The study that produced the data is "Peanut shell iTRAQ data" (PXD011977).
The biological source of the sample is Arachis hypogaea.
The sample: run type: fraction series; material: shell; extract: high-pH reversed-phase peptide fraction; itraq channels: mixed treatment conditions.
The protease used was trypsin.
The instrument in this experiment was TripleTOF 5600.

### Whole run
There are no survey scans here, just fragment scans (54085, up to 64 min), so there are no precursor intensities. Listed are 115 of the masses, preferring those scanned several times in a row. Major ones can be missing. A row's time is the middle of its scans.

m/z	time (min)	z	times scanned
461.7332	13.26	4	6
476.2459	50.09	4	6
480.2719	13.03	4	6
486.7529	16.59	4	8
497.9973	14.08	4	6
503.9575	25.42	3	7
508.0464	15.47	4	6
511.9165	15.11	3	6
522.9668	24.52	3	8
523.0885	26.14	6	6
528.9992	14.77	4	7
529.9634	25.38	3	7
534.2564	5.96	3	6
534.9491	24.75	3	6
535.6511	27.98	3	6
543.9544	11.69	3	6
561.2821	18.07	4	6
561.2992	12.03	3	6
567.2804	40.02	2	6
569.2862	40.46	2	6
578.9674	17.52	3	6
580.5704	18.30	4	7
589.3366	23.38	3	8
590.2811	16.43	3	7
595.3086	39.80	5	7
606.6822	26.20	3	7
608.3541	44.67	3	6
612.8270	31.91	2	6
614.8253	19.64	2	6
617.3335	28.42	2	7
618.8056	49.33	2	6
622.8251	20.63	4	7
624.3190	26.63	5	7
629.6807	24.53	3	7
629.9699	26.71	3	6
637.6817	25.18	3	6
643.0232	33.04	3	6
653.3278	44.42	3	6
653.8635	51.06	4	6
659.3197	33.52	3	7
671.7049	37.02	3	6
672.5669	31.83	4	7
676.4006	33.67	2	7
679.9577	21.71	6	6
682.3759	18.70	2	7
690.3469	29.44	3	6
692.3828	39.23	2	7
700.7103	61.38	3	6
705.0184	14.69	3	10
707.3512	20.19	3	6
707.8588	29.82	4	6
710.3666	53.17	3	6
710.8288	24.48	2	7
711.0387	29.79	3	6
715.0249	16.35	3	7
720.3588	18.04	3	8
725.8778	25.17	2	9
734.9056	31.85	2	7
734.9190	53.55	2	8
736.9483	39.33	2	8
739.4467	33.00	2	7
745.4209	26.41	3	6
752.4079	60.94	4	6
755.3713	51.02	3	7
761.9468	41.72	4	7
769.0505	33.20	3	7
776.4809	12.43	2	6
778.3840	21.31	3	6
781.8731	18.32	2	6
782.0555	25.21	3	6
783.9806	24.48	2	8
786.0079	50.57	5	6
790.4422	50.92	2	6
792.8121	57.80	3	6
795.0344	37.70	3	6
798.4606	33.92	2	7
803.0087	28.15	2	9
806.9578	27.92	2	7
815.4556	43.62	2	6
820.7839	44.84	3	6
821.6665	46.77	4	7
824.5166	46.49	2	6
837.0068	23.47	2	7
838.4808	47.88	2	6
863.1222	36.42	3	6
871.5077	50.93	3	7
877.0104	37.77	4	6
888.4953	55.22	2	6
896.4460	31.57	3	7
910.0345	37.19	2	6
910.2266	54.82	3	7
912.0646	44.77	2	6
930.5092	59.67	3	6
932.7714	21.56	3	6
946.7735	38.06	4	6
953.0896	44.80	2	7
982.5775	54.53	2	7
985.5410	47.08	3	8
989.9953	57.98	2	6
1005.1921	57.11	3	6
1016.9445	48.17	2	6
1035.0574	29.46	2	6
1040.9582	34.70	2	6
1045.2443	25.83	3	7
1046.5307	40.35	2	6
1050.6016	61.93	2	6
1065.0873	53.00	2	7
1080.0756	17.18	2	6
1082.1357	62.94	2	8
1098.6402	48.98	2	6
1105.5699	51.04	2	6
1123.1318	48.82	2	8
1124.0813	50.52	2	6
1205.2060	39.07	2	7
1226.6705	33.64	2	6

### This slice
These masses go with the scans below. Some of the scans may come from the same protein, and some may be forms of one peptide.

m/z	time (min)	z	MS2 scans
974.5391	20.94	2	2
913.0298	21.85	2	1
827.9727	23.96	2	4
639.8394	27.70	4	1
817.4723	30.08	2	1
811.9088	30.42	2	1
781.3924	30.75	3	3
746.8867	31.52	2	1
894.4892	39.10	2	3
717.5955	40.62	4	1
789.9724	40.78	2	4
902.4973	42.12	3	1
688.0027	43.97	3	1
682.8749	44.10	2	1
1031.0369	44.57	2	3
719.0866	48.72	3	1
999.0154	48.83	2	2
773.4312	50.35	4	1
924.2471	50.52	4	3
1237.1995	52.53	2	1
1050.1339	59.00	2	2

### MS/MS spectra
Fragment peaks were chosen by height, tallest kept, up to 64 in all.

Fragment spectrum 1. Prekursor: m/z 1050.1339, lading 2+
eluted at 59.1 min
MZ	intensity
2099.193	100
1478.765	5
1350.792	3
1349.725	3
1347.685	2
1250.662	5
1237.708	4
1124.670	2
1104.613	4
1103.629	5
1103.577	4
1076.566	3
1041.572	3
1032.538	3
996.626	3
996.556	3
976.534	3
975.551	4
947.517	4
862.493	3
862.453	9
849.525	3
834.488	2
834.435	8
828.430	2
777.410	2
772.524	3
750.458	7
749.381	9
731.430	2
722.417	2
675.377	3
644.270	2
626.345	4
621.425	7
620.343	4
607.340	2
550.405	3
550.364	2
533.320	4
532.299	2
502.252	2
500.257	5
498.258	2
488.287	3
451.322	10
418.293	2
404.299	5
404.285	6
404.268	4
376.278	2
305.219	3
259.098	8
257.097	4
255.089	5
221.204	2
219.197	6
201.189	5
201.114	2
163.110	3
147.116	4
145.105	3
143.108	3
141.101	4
Peaks accounted for: 451.322 = y1+; 621.425 = y3+; 750.458 = y4+; 849.525 = y5+; 1124.670 = y7+; 404.285 = b1+; 533.320 = b2+; 862.493 = b5+; 975.551 = b6+; 1103.629 = b7+; 731.430 = y10-H2O++; 834.488 = a5+
Best candidate: [+304.2054]-VESEILQFVEAVK[+304.2054], probability 99%
Source protein: ATP synthase subunit O (Ahy_B08g091148, A0A444Y1J4)

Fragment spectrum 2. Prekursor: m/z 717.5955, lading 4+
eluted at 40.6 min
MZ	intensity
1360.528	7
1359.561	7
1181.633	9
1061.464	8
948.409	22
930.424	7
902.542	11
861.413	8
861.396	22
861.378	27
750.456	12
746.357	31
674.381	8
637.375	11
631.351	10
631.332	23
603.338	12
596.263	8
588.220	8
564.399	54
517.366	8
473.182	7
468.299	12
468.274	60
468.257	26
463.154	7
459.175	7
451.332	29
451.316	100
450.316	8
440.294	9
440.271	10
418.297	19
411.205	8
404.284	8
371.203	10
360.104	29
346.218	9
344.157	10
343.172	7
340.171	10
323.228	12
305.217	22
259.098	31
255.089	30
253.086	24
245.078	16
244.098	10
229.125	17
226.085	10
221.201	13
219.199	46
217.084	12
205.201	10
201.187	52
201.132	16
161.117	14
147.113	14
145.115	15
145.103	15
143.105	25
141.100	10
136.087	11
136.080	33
Peaks accounted for: 451.316 = y1+; 564.399 = y2+; 468.274 = b1+; 631.332 = b2+; 746.357 = b3+; 861.396 = b4+; 948.409 = b5+; 930.424 = b5-H2O+; 1359.561 = b9-NH3+; 603.338 = a2+; 360.104 = int(DED)
Best candidate: [+304.2054]-YYDDSNQADIDEDVENLIK[+304.2054], probability 90%
Source protein: cytokinin dehydrogenase (Ahy_A01g001621, A0A445ENX5)

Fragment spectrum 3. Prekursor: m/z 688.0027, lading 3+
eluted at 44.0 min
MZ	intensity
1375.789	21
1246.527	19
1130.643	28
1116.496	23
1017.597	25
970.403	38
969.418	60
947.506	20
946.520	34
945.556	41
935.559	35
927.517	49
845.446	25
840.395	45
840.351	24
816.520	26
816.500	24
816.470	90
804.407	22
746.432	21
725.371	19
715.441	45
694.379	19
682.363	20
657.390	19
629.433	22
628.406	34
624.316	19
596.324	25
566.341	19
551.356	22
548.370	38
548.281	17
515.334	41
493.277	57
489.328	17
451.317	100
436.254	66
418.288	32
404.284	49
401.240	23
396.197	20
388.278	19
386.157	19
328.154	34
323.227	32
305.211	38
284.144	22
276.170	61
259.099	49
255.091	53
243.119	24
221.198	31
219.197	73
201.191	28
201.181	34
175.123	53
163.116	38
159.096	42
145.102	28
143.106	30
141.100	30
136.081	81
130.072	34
Peaks accounted for: 515.334 = y4+; 628.406 = y5+; 715.441 = y6+; 816.500 = y7+; 436.254 = b1+; 493.277 = b2+; 624.316 = b3+; 725.371 = b4+; 840.395 = b5+; 969.418 = b6+; 1116.496 = b7+; 927.517 = y8-H2O+; 596.324 = a3+; 305.211 = intact tag
Best candidate: [+304.2054]-MGMTDEFETSLQVLR selected as M+1, probability 65%
Source protein: Major facilitator superfamily (MFS) profile domain-containing protein (Ahy_B01g052501, A0A445APP2), if the peptide is right

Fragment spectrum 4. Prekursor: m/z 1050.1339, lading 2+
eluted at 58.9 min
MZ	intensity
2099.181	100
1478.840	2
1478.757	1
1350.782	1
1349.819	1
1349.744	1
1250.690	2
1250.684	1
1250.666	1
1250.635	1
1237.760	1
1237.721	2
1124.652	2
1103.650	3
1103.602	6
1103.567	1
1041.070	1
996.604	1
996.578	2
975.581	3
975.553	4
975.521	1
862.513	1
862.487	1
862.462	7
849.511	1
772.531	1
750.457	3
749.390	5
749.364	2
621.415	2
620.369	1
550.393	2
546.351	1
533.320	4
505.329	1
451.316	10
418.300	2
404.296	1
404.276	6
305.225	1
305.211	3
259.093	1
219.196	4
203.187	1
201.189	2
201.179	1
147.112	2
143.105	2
The same precursor as scan 1 and at about the same time. The peaks in common include scan 1's b1+, b2+, b5+, b6+, y1+, y3+, y4+ and y7+.
Peaks accounted for: 451.316 = y1+; 550.393 = y2+; 621.415 = y3+; 750.457 = y4+; 996.604 = y6+; 1124.652 = y7+; 1237.760 = y8+; 404.276 = b1+; 533.320 = b2+; 749.390 = b4+; 862.487 = b5+; 975.553 = b6+; 1103.602 = b7+; 1250.690 = b8+; 1349.744 = b9+; 505.329 = a2+; 305.211 = intact tag
Best candidate: [+304.2054]-VESEILQFVEAVK[+304.2054], probability 99%
Source protein: ATP synthase subunit O (Ahy_B08g091148, A0A444Y1J4)

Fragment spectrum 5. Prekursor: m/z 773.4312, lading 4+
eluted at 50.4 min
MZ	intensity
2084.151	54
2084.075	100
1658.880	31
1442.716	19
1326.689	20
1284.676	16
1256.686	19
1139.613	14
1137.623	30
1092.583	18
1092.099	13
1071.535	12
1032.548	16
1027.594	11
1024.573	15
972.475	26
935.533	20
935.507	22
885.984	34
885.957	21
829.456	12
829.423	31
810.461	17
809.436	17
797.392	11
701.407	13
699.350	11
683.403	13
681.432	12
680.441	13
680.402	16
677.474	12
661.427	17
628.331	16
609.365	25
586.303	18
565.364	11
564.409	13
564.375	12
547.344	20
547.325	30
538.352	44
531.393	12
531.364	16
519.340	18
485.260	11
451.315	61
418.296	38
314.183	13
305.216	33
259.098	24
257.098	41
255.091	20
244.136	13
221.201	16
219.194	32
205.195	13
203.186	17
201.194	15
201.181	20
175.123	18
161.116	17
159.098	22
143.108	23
Peaks accounted for: 451.315 = y1+; 538.352 = y2+; 418.296 = b1+; 547.344 = b2+; 701.407 = b4+; 1024.573 = b7+; 829.456 = b13++; 885.984 = b14++; 935.533 = b15++; 2084.151 = b17+; 1092.099 = b18++; 683.403 = b4-H2O+; 519.340 = a2+; 305.216 = intact tag
Best candidate: [+304.2054]-LEPGPPELPHTANIVVDVVEAASK[+304.2054], probability 90%
Source protein: Bacterial surface antigen (D15) domain-containing protein (Ahy_B10g102509, A0A444X284)

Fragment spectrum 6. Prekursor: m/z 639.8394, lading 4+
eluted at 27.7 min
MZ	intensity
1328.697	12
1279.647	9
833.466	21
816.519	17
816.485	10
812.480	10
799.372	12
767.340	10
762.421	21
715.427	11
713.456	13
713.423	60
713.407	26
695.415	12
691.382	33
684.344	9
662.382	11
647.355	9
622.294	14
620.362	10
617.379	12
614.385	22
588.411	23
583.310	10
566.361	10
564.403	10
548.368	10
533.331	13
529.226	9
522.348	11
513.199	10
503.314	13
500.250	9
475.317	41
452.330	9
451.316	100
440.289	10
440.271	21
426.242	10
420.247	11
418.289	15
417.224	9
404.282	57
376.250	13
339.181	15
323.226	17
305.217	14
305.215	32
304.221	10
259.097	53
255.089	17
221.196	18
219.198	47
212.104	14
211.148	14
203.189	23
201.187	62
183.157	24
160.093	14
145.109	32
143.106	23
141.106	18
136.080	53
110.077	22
Peaks accounted for: 451.316 = y1+; 614.385 = y2+; 715.427 = y3+; 404.282 = b1+; 475.317 = b2+; 588.411 = b3+; 816.519 = b5+; 1328.697 = b9+; 305.215 = intact tag
Best candidate: [+304.2054]-VALIDPYHDPPSTMTYK[+304.2054], probability 99%
Source protein: AMP-dependent synthetase/ligase domain-containing protein (Ahy_A04g021492, A0A445DKH9)

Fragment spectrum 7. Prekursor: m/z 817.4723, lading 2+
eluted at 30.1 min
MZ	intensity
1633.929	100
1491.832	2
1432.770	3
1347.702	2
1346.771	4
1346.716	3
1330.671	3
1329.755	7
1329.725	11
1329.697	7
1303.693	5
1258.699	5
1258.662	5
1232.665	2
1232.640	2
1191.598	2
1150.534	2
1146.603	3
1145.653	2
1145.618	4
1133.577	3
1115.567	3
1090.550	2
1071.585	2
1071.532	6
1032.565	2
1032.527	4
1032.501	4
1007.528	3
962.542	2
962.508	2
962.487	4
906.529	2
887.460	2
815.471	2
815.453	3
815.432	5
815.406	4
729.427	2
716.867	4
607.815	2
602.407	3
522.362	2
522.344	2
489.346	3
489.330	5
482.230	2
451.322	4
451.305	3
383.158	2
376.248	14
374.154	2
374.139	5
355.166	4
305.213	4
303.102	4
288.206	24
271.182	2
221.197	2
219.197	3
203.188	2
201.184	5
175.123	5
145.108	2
Peaks accounted for: 288.206 = y2+; 729.427 = y7+; 1032.527 = y10+; 1145.618 = y11+; 1258.699 = y12+; 376.248 = b1+; 489.330 = b2+; 602.407 = b3+; 1346.771 = b11+; 305.213 = intact tag
Best candidate: [+304.2054]-AILSSEIGGVDLR, probability 90%
Source protein: Conserved oligomeric Golgi complex subunit 7 (Ahy_B03g067537, A0A445A727)

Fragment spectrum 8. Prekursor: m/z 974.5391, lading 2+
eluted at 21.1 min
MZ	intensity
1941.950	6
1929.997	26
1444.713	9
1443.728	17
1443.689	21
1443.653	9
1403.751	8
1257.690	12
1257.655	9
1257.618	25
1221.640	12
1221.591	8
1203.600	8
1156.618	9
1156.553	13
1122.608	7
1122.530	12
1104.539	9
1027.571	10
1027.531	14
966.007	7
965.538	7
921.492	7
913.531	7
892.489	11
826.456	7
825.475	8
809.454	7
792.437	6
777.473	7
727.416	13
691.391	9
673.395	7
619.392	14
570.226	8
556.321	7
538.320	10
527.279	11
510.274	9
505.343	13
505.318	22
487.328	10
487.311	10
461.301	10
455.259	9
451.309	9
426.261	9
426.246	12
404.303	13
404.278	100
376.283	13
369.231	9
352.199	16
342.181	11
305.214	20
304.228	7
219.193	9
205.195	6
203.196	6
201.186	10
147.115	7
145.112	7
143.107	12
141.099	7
Peaks accounted for: 369.231 = y3+; 426.246 = y4+; 727.416 = y7+; 913.531 = y9+; 1027.571 = y10+; 1156.618 = y11+; 1257.655 = y12+; 1443.728 = y13+; 404.278 = b1+; 921.492 = b5+; 1221.640 = b8+; 352.199 = y3-NH3+; 510.274 = y5-NH3+; 809.454 = y8-NH3+; 487.311 = b2-H2O+; 673.395 = b3-H2O+; 1403.751 = b10-H2O+; 376.283 = a1+; 965.538 = parent-H2O++; 966.007 = parent-NH3++; 305.214 = intact tag
Best candidate: [+304.2054]-VTWTENSVTVTGPPR, probability 99%
Source protein: 3-phosphoshikimate 1-carboxyvinyltransferase (Ahy_A02g005399, A0A445E6M8)

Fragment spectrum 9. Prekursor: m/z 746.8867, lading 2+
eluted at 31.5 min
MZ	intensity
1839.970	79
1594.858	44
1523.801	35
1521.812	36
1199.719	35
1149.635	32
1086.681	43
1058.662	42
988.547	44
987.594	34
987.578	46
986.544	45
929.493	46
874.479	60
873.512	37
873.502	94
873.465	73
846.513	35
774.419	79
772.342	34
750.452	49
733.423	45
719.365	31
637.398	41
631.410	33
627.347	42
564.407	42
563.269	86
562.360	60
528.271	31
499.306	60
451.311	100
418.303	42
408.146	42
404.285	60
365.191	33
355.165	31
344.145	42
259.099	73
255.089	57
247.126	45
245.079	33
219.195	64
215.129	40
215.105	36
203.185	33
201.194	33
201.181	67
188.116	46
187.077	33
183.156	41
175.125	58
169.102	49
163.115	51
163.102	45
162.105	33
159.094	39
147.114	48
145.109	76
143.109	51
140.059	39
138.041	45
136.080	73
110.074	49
Peaks accounted for: 499.306 = y4+; 627.347 = y5+; 774.419 = y6+; 873.502 = y7+; 1149.635 = y9+; 215.105 = b2+; 344.145 = b3+; 719.365 = b6+
Best candidate: VDEYIVFQPLNR, probability 85%
Source protein: Clp R domain-containing protein (Ahy_B10g105633, A0A444X8J1)

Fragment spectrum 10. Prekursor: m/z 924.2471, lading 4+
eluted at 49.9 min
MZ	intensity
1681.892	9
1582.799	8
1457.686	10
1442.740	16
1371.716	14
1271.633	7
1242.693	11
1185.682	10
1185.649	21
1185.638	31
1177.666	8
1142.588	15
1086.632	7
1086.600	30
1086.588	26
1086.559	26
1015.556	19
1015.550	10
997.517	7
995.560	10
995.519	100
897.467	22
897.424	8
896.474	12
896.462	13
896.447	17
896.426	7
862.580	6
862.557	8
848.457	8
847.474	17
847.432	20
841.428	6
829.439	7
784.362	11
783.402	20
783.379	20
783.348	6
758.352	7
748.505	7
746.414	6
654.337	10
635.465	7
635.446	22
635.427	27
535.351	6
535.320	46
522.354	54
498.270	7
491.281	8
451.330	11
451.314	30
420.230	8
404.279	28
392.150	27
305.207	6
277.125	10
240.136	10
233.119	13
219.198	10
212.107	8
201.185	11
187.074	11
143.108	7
Peaks accounted for: 451.314 = y1+; 522.354 = y2+; 635.446 = y3+; 862.557 = y5+; 1177.666 = y8+; 404.279 = b1+; 535.320 = b2+; 746.414 = b4+; 847.474 = b5+; 1015.556 = b7+; 1086.588 = b8+; 1185.649 = b9+; 1242.693 = b10+; 1371.716 = b11+; 1442.740 = b12+; 829.439 = b5-H2O+; 1582.799 = b14-H2O+; 1681.892 = b15-H2O+
Best candidate: [+304.2054]-VMPNTPAAVGEAASVMSLGGAATEEDANLIAK[+304.2054], probability 90%
Source protein: Pyrroline-5-carboxylate reductase (Ahy_A06g026881, A0A445CM34)

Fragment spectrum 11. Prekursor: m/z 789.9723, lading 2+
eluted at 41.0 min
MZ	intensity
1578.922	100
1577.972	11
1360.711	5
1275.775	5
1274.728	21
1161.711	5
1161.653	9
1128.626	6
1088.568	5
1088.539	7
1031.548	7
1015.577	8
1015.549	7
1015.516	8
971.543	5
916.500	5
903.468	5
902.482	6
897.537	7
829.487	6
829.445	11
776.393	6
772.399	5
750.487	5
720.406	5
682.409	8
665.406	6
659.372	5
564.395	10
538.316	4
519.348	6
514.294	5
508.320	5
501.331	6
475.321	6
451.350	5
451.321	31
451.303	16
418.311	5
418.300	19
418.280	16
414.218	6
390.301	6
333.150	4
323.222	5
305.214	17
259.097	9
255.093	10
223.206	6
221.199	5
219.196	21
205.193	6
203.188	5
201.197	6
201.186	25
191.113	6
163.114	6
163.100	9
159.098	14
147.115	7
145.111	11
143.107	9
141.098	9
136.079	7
Peaks accounted for: 451.321 = y1+; 564.395 = y2+; 750.487 = y3+; 897.537 = y4+; 1161.653 = y6+; 418.300 = b1+; 519.348 = b2+; 682.409 = b3+; 829.487 = b4+; 1015.549 = b5+; 1128.626 = b6+; 501.331 = b2-H2O+; 390.301 = a1+; 136.079 = imm. Y; 305.214 = intact tag
Best candidate: [+304.2054]-ITYFWIK[+304.2054], probability 99%
Source protein: NAD-dependent epimerase/dehydratase domain-containing protein (Ahy_A06g027525, A0A445CNY6)

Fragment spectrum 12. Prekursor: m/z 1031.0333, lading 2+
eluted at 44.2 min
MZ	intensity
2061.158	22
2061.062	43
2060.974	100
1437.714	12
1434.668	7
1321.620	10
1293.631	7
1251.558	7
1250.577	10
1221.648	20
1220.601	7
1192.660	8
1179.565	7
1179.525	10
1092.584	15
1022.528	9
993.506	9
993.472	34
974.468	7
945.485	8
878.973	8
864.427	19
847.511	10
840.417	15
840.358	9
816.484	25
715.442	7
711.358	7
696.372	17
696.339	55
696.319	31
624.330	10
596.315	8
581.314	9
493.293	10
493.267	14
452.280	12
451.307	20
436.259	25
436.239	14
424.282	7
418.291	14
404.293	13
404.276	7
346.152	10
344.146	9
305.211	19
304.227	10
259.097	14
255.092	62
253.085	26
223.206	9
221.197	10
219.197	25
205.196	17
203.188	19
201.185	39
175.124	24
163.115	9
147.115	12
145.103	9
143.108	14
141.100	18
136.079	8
Peaks accounted for: 715.442 = y6+; 816.484 = y7+; 1092.584 = y9+; 1221.648 = y10+; 1437.714 = y12+; 436.259 = b1+; 493.267 = b2+; 596.315 = a3+; 305.211 = intact tag
Best candidate: [+304.2054]-MGMTDEFETSLQVLR, probability 90%
Source protein: Major facilitator superfamily (MFS) profile domain-containing protein (Ahy_B01g052501, A0A445APP2)

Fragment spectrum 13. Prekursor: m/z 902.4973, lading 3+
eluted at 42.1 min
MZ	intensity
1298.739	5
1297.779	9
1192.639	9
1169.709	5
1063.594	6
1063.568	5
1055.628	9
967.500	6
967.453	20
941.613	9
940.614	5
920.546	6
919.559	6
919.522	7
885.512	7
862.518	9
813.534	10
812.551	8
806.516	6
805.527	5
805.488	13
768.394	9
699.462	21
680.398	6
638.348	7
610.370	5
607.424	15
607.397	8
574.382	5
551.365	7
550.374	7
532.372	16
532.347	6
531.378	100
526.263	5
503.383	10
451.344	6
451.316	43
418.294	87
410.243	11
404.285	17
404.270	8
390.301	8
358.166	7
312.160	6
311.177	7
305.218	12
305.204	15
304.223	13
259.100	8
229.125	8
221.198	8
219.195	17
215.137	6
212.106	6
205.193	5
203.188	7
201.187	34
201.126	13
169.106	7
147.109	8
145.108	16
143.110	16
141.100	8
Peaks accounted for: 607.424 = y2+; 885.512 = y4+; 404.285 = b1+; 680.398 = b3+
Best candidate: [+304.2054]-VFEDGDLQTLGLLDYDK[+304.2054]R, probability 90%
Source protein: carotenoid 9,10-dioxygenase (Ahy_B08g089822, A0A444XYY6)

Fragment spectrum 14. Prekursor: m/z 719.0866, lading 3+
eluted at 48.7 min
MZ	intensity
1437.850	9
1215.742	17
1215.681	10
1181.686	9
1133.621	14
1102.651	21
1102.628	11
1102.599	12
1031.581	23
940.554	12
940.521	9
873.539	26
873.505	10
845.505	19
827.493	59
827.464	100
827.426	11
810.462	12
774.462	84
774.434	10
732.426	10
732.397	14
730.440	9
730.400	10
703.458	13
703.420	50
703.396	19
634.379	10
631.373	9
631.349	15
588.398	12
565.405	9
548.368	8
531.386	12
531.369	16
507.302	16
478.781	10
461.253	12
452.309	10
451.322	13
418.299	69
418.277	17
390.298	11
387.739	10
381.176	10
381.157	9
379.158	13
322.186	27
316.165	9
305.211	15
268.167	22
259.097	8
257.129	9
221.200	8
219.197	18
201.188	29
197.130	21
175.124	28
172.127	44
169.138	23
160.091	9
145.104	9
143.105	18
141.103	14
Peaks accounted for: 461.253 = y5+; 631.349 = y7+; 827.464 = y9+; 940.554 = y10+; 1181.686 = y13+; 418.299 = b1+; 531.386 = b2+; 588.398 = b3+; 703.420 = b4+; 774.462 = b5+; 873.539 = b6+; 1102.651 = b9+; 1215.742 = b10+; 316.165 = y3-NH3+; 810.462 = y9-NH3+; 390.298 = a1+; 268.167 = int(PVA); 305.211 = intact tag
Best candidate: [+304.2054]-ILGDAVTGAIIPVAVGATGR, probability 99%
Source protein: H15 domain-containing protein (Ahy_B05g075290, A0A444Z0V8)

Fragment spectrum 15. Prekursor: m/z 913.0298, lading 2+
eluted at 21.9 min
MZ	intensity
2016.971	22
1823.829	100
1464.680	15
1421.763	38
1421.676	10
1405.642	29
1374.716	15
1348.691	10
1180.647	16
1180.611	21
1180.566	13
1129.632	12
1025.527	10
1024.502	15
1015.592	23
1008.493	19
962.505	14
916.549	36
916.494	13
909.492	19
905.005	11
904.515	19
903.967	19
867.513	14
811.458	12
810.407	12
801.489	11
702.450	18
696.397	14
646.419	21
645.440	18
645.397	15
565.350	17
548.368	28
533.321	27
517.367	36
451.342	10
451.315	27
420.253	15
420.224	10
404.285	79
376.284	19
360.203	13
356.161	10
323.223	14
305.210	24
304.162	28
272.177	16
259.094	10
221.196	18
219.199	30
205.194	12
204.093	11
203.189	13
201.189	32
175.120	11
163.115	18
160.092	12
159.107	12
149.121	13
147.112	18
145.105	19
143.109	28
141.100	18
Peaks accounted for: 451.315 = y1+; 565.350 = y2+; 696.397 = y3+; 909.492 = y5+; 1180.647 = y8+; 1421.763 = y10+; 404.285 = b1+; 517.367 = b2+; 702.450 = b4+; 916.549 = b6+; 1015.592 = b7+; 1129.632 = b8+; 1374.716 = b10+; 376.284 = a1+; 904.515 = parent-NH3++; 305.210 = intact tag
Best candidate: [+304.2054]-VLQGVDVNMNK[+304.2054], probability 99%
Source protein: 3-phosphoshikimate 1-carboxyvinyltransferase (Ahy_A02g005399, A0A445E6M8)

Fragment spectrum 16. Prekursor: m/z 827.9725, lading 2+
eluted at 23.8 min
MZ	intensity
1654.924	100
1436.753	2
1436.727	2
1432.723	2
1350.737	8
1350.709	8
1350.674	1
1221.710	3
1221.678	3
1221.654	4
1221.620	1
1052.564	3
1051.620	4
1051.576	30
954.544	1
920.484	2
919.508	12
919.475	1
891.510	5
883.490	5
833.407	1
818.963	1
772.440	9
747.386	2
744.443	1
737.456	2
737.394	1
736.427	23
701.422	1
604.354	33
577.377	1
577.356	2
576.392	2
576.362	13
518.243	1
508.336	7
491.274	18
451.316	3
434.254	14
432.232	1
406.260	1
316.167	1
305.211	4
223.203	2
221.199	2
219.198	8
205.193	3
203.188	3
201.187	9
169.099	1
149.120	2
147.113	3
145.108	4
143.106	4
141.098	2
Peaks accounted for: 451.316 = y1+; 508.336 = y2+; 736.427 = y4+; 883.490 = y5+; 954.544 = y6+; 1051.576 = y7+; 1221.710 = y9+; 434.254 = b1+; 491.274 = b2+; 604.354 = b3+; 701.422 = b4+; 772.440 = b5+; 919.508 = b6+; 406.260 = a1+; 576.362 = a3+; 818.963 = parent-H2O++; 1654.924 = parent+; 305.211 = intact tag
Best candidate: [+304.2054]-EGLPAFPMGK[+304.2054], probability 99%
Source protein: Ketol-acid reductoisomerase, chloroplastic (Ahy_A08g039902, A0A445BXM8)

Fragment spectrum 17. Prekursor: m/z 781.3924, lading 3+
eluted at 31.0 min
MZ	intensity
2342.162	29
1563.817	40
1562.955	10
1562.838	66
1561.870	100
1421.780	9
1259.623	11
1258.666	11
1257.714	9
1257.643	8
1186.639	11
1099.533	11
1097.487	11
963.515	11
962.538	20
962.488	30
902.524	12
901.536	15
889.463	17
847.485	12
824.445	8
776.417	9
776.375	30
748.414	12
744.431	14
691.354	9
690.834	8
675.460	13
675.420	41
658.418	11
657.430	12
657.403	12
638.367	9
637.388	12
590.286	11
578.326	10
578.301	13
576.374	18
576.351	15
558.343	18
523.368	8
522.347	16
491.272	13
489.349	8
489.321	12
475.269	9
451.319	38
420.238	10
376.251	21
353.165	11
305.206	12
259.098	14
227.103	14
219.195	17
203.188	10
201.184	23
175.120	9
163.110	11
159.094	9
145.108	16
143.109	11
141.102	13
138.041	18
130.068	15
Peaks accounted for: 451.319 = y1+; 420.238 = b1+; 691.354 = b3+; 847.485 = b4+; 962.488 = b5+; 690.834 = b9++
Best candidate: [+304.2054]-DDRRDMESAHMNEK[+304.2054], probability 90%
Source protein: DEP domain-containing protein (Ahy_A08g038358, A0A445BT99)

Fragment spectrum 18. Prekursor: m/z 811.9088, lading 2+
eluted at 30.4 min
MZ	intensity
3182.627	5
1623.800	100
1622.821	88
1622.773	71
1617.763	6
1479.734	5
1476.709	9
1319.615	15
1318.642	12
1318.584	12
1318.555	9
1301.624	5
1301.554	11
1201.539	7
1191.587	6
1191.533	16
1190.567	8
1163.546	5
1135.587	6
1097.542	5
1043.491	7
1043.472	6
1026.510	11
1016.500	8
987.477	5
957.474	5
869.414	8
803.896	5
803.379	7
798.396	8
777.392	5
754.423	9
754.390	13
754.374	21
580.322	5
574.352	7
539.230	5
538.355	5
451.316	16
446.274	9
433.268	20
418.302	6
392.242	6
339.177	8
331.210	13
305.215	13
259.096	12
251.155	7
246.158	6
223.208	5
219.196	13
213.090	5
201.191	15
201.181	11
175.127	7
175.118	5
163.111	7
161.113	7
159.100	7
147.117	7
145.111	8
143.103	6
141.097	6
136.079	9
Peaks accounted for: 175.118 = y1+; 331.210 = y3+; 1043.472 = y9+; 1190.567 = y10+; 433.268 = b1+; 754.390 = b4+; 869.414 = b5+; 1016.500 = b6+; 1163.546 = b7+; 803.379 = parent-NH3++
Best candidate: [+304.2054]-QFSSDFFEGVR, probability 90%
Source protein: 3-hydroxyisobutyryl-CoA hydrolase (Ahy_A06g030564, A0A445CWR9)

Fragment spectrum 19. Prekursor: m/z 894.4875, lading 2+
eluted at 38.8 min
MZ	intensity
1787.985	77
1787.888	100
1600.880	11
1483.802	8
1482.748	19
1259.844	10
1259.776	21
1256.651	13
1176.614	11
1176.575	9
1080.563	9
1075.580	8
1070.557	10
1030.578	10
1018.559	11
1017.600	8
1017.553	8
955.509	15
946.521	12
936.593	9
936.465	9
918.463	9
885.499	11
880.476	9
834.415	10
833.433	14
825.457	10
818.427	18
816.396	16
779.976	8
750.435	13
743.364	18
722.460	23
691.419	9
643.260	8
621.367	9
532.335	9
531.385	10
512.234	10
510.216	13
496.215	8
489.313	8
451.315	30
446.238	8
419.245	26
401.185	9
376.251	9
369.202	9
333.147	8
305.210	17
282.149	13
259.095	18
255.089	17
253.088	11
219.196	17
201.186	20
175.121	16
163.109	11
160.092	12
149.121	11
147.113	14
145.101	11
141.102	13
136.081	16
Peaks accounted for: 175.121 = y1+; 446.238 = y4+; 743.364 = y7+; 955.509 = y9+; 1070.557 = y10+; 1256.651 = y11+; 419.245 = b1+; 532.335 = b2+; 833.433 = b4+; 946.521 = b5+; 305.210 = intact tag
Best candidate: [+304.2054]-NLWDIVPAEVGDR, probability 90%
Source protein: AMP-dependent synthetase/ligase domain-containing protein (Ahy_A04g021492, A0A445DKH9)

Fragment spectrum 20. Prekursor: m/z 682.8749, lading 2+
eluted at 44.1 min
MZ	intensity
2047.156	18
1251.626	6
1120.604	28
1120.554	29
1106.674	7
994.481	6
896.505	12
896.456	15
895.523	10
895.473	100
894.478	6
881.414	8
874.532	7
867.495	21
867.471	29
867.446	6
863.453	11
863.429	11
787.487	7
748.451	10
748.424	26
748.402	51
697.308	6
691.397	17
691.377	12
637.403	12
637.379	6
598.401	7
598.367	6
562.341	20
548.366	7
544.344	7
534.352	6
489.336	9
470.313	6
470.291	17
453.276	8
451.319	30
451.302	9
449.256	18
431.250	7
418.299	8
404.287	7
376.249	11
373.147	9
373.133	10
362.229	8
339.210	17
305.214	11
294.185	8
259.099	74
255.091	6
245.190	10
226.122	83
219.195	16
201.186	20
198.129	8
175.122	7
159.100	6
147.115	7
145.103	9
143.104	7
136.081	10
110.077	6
Peaks accounted for: 245.190 = y2+; 470.291 = y4+; 362.229 = b1+; 562.341 = b3+; 691.397 = b4+; 748.424 = b5+; 895.473 = b6+; 1120.604 = b8+; 453.276 = y4-NH3+; 431.250 = b2-H2O+; 544.344 = b3-H2O+; 534.352 = a3+; 305.214 = intact tag
Best candidate: [+304.2054]-GSIEGFPQIL, probability 98%
Source protein: Clp R domain-containing protein (Ahy_B10g105633, A0A444X8J1)

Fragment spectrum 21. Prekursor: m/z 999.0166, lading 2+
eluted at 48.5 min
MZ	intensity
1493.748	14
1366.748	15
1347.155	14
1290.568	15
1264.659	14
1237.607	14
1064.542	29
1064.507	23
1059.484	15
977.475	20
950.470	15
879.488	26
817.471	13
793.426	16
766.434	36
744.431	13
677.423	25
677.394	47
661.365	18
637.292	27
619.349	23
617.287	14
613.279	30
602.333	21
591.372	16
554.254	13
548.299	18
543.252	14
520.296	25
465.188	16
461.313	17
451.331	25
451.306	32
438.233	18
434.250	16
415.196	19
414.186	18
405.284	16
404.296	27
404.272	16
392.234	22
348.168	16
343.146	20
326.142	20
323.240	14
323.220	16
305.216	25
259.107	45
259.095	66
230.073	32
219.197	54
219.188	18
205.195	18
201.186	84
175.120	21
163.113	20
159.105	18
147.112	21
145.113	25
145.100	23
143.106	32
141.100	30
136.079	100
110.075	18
Peaks accounted for: no ion series assigned
Best candidate: not identified

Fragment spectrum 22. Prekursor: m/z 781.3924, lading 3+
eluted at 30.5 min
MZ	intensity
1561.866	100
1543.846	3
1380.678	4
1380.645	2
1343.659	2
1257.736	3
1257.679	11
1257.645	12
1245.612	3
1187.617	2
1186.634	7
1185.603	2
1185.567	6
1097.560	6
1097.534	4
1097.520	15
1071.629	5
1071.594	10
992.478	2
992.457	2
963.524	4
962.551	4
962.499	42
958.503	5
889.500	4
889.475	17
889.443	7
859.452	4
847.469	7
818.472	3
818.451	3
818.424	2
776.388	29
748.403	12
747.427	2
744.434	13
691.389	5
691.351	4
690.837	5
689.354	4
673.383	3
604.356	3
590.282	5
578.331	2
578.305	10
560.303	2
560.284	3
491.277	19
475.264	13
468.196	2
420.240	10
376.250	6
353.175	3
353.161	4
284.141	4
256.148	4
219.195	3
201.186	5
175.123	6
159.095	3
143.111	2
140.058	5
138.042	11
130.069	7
Same precursor as scan 17. The peaks in common include that scan's b1+, b4+, b5+ and b9++.
Peaks accounted for: 420.240 = b1+; 847.469 = b4+; 962.499 = b5+; 1380.645 = b9+; 690.837 = b9++
Best candidate: [+304.2054]-DDRRDMESAHMNEK[+304.2054], probability 90%
Source protein: DEP domain-containing protein (Ahy_A08g038358, A0A445BT99)

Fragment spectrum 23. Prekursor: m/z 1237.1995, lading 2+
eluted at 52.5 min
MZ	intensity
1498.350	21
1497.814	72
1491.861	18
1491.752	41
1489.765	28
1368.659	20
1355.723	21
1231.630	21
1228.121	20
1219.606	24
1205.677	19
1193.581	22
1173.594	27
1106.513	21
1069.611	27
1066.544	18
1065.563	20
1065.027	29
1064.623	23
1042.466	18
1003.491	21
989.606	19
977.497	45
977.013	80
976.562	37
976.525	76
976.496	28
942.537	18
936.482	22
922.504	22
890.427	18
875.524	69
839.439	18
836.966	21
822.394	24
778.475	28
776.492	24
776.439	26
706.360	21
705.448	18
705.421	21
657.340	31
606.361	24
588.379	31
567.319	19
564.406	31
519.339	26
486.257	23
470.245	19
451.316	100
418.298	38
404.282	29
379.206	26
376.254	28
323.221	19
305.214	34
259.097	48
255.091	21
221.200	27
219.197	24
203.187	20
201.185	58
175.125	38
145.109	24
Peaks accounted for: no ion series assigned
Best candidate: unidentified

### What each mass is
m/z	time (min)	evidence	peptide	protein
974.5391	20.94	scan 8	[+304.2054]-VTWTENSVTVTGPPR	3-phosphoshikimate 1-carboxyvinyltransferase (A0A445E6M8)
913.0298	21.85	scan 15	[+304.2054]-VLQGVDVNMNK[+304.2054]	3-phosphoshikimate 1-carboxyvinyltransferase (A0A445E6M8)
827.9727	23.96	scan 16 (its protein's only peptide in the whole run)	[+304.2054]-EGLPAFPMGK[+304.2054]	Ketol-acid reductoisomerase, chloroplastic (A0A445BXM8) (rests on one peptide)
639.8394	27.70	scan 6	[+304.2054]-VALIDPYHDPPSTMTYK[+304.2054]	AMP-dependent synthetase/ligase domain-containing protein (A0A445DKH9)
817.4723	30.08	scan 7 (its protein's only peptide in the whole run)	[+304.2054]-AILSSEIGGVDLR	Conserved oligomeric Golgi complex subunit 7 (A0A445A727) (rests on one peptide)
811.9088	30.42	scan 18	[+304.2054]-QFSSDFFEGVR	3-hydroxyisobutyryl-CoA hydrolase (A0A445CWR9)
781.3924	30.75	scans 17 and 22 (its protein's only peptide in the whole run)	[+304.2054]-DDRRDMESAHMNEK[+304.2054]	DEP domain-containing protein (A0A445BT99) (rests on one peptide)
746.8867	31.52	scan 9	VDEYIVFQPLNR	Clp R domain-containing protein (A0A444X8J1)
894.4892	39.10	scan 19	[+304.2054]-NLWDIVPAEVGDR	AMP-dependent synthetase/ligase domain-containing protein (A0A445DKH9)
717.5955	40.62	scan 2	[+304.2054]-YYDDSNQADIDEDVENLIK[+304.2054]	cytokinin dehydrogenase (A0A445ENX5)
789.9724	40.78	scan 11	[+304.2054]-ITYFWIK[+304.2054]	NAD-dependent epimerase/dehydratase domain-containing protein (A0A445CNY6)
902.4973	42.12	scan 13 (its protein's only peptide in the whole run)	[+304.2054]-VFEDGDLQTLGLLDYDK[+304.2054]R	carotenoid 9,10-dioxygenase (A0A444XYY6) (rests on one peptide)
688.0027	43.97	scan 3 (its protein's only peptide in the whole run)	[+304.2054]-MGMTDEFETSLQVLR selected as M+1 (uncertain)	Major facilitator superfamily (MFS) profile domain-containing protein (A0A445APP2), if the peptide is right (rests on one peptide)
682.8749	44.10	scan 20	[+304.2054]-GSIEGFPQIL	Clp R domain-containing protein (A0A444X8J1)
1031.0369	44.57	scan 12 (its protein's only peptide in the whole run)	[+304.2054]-MGMTDEFETSLQVLR	Major facilitator superfamily (MFS) profile domain-containing protein (A0A445APP2) (rests on one peptide)
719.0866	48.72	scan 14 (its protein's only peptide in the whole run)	[+304.2054]-ILGDAVTGAIIPVAVGATGR	H15 domain-containing protein (A0A444Z0V8) (rests on one peptide)
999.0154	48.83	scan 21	not assigned	-
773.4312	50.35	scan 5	[+304.2054]-LEPGPPELPHTANIVVDVVEAASK[+304.2054]	Bacterial surface antigen (D15) domain-containing protein (A0A444X284)
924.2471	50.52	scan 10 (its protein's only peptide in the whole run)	[+304.2054]-VMPNTPAAVGEAASVMSLGGAATEEDANLIAK[+304.2054]	Pyrroline-5-carboxylate reductase (A0A445CM34) (rests on one peptide)
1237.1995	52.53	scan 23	not assigned	-
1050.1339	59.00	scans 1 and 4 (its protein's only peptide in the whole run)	[+304.2054]-VESEILQFVEAVK[+304.2054]	ATP synthase subunit O (A0A444Y1J4) (rests on one peptide)

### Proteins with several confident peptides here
- Scans 6 and 19: 2 peptides of AMP-dependent synthetase/ligase domain-containing protein (Ahy_A04g021492, A0A445DKH9). These scans cover residues 92-108 and 293-305 of its 720 residues.
- Scans 8 and 15: 2 peptides of 3-phosphoshikimate 1-carboxyvinyltransferase (Ahy_A02g005399, A0A445E6M8). These scans cover residues 379-393 and 400-410 of its 526 residues.
- Scans 9 and 20: 2 peptides of Clp R domain-containing protein (Ahy_B10g105633, A0A444X8J1). These scans cover residues 935-946 and 1056-1065 of its 1065 residues.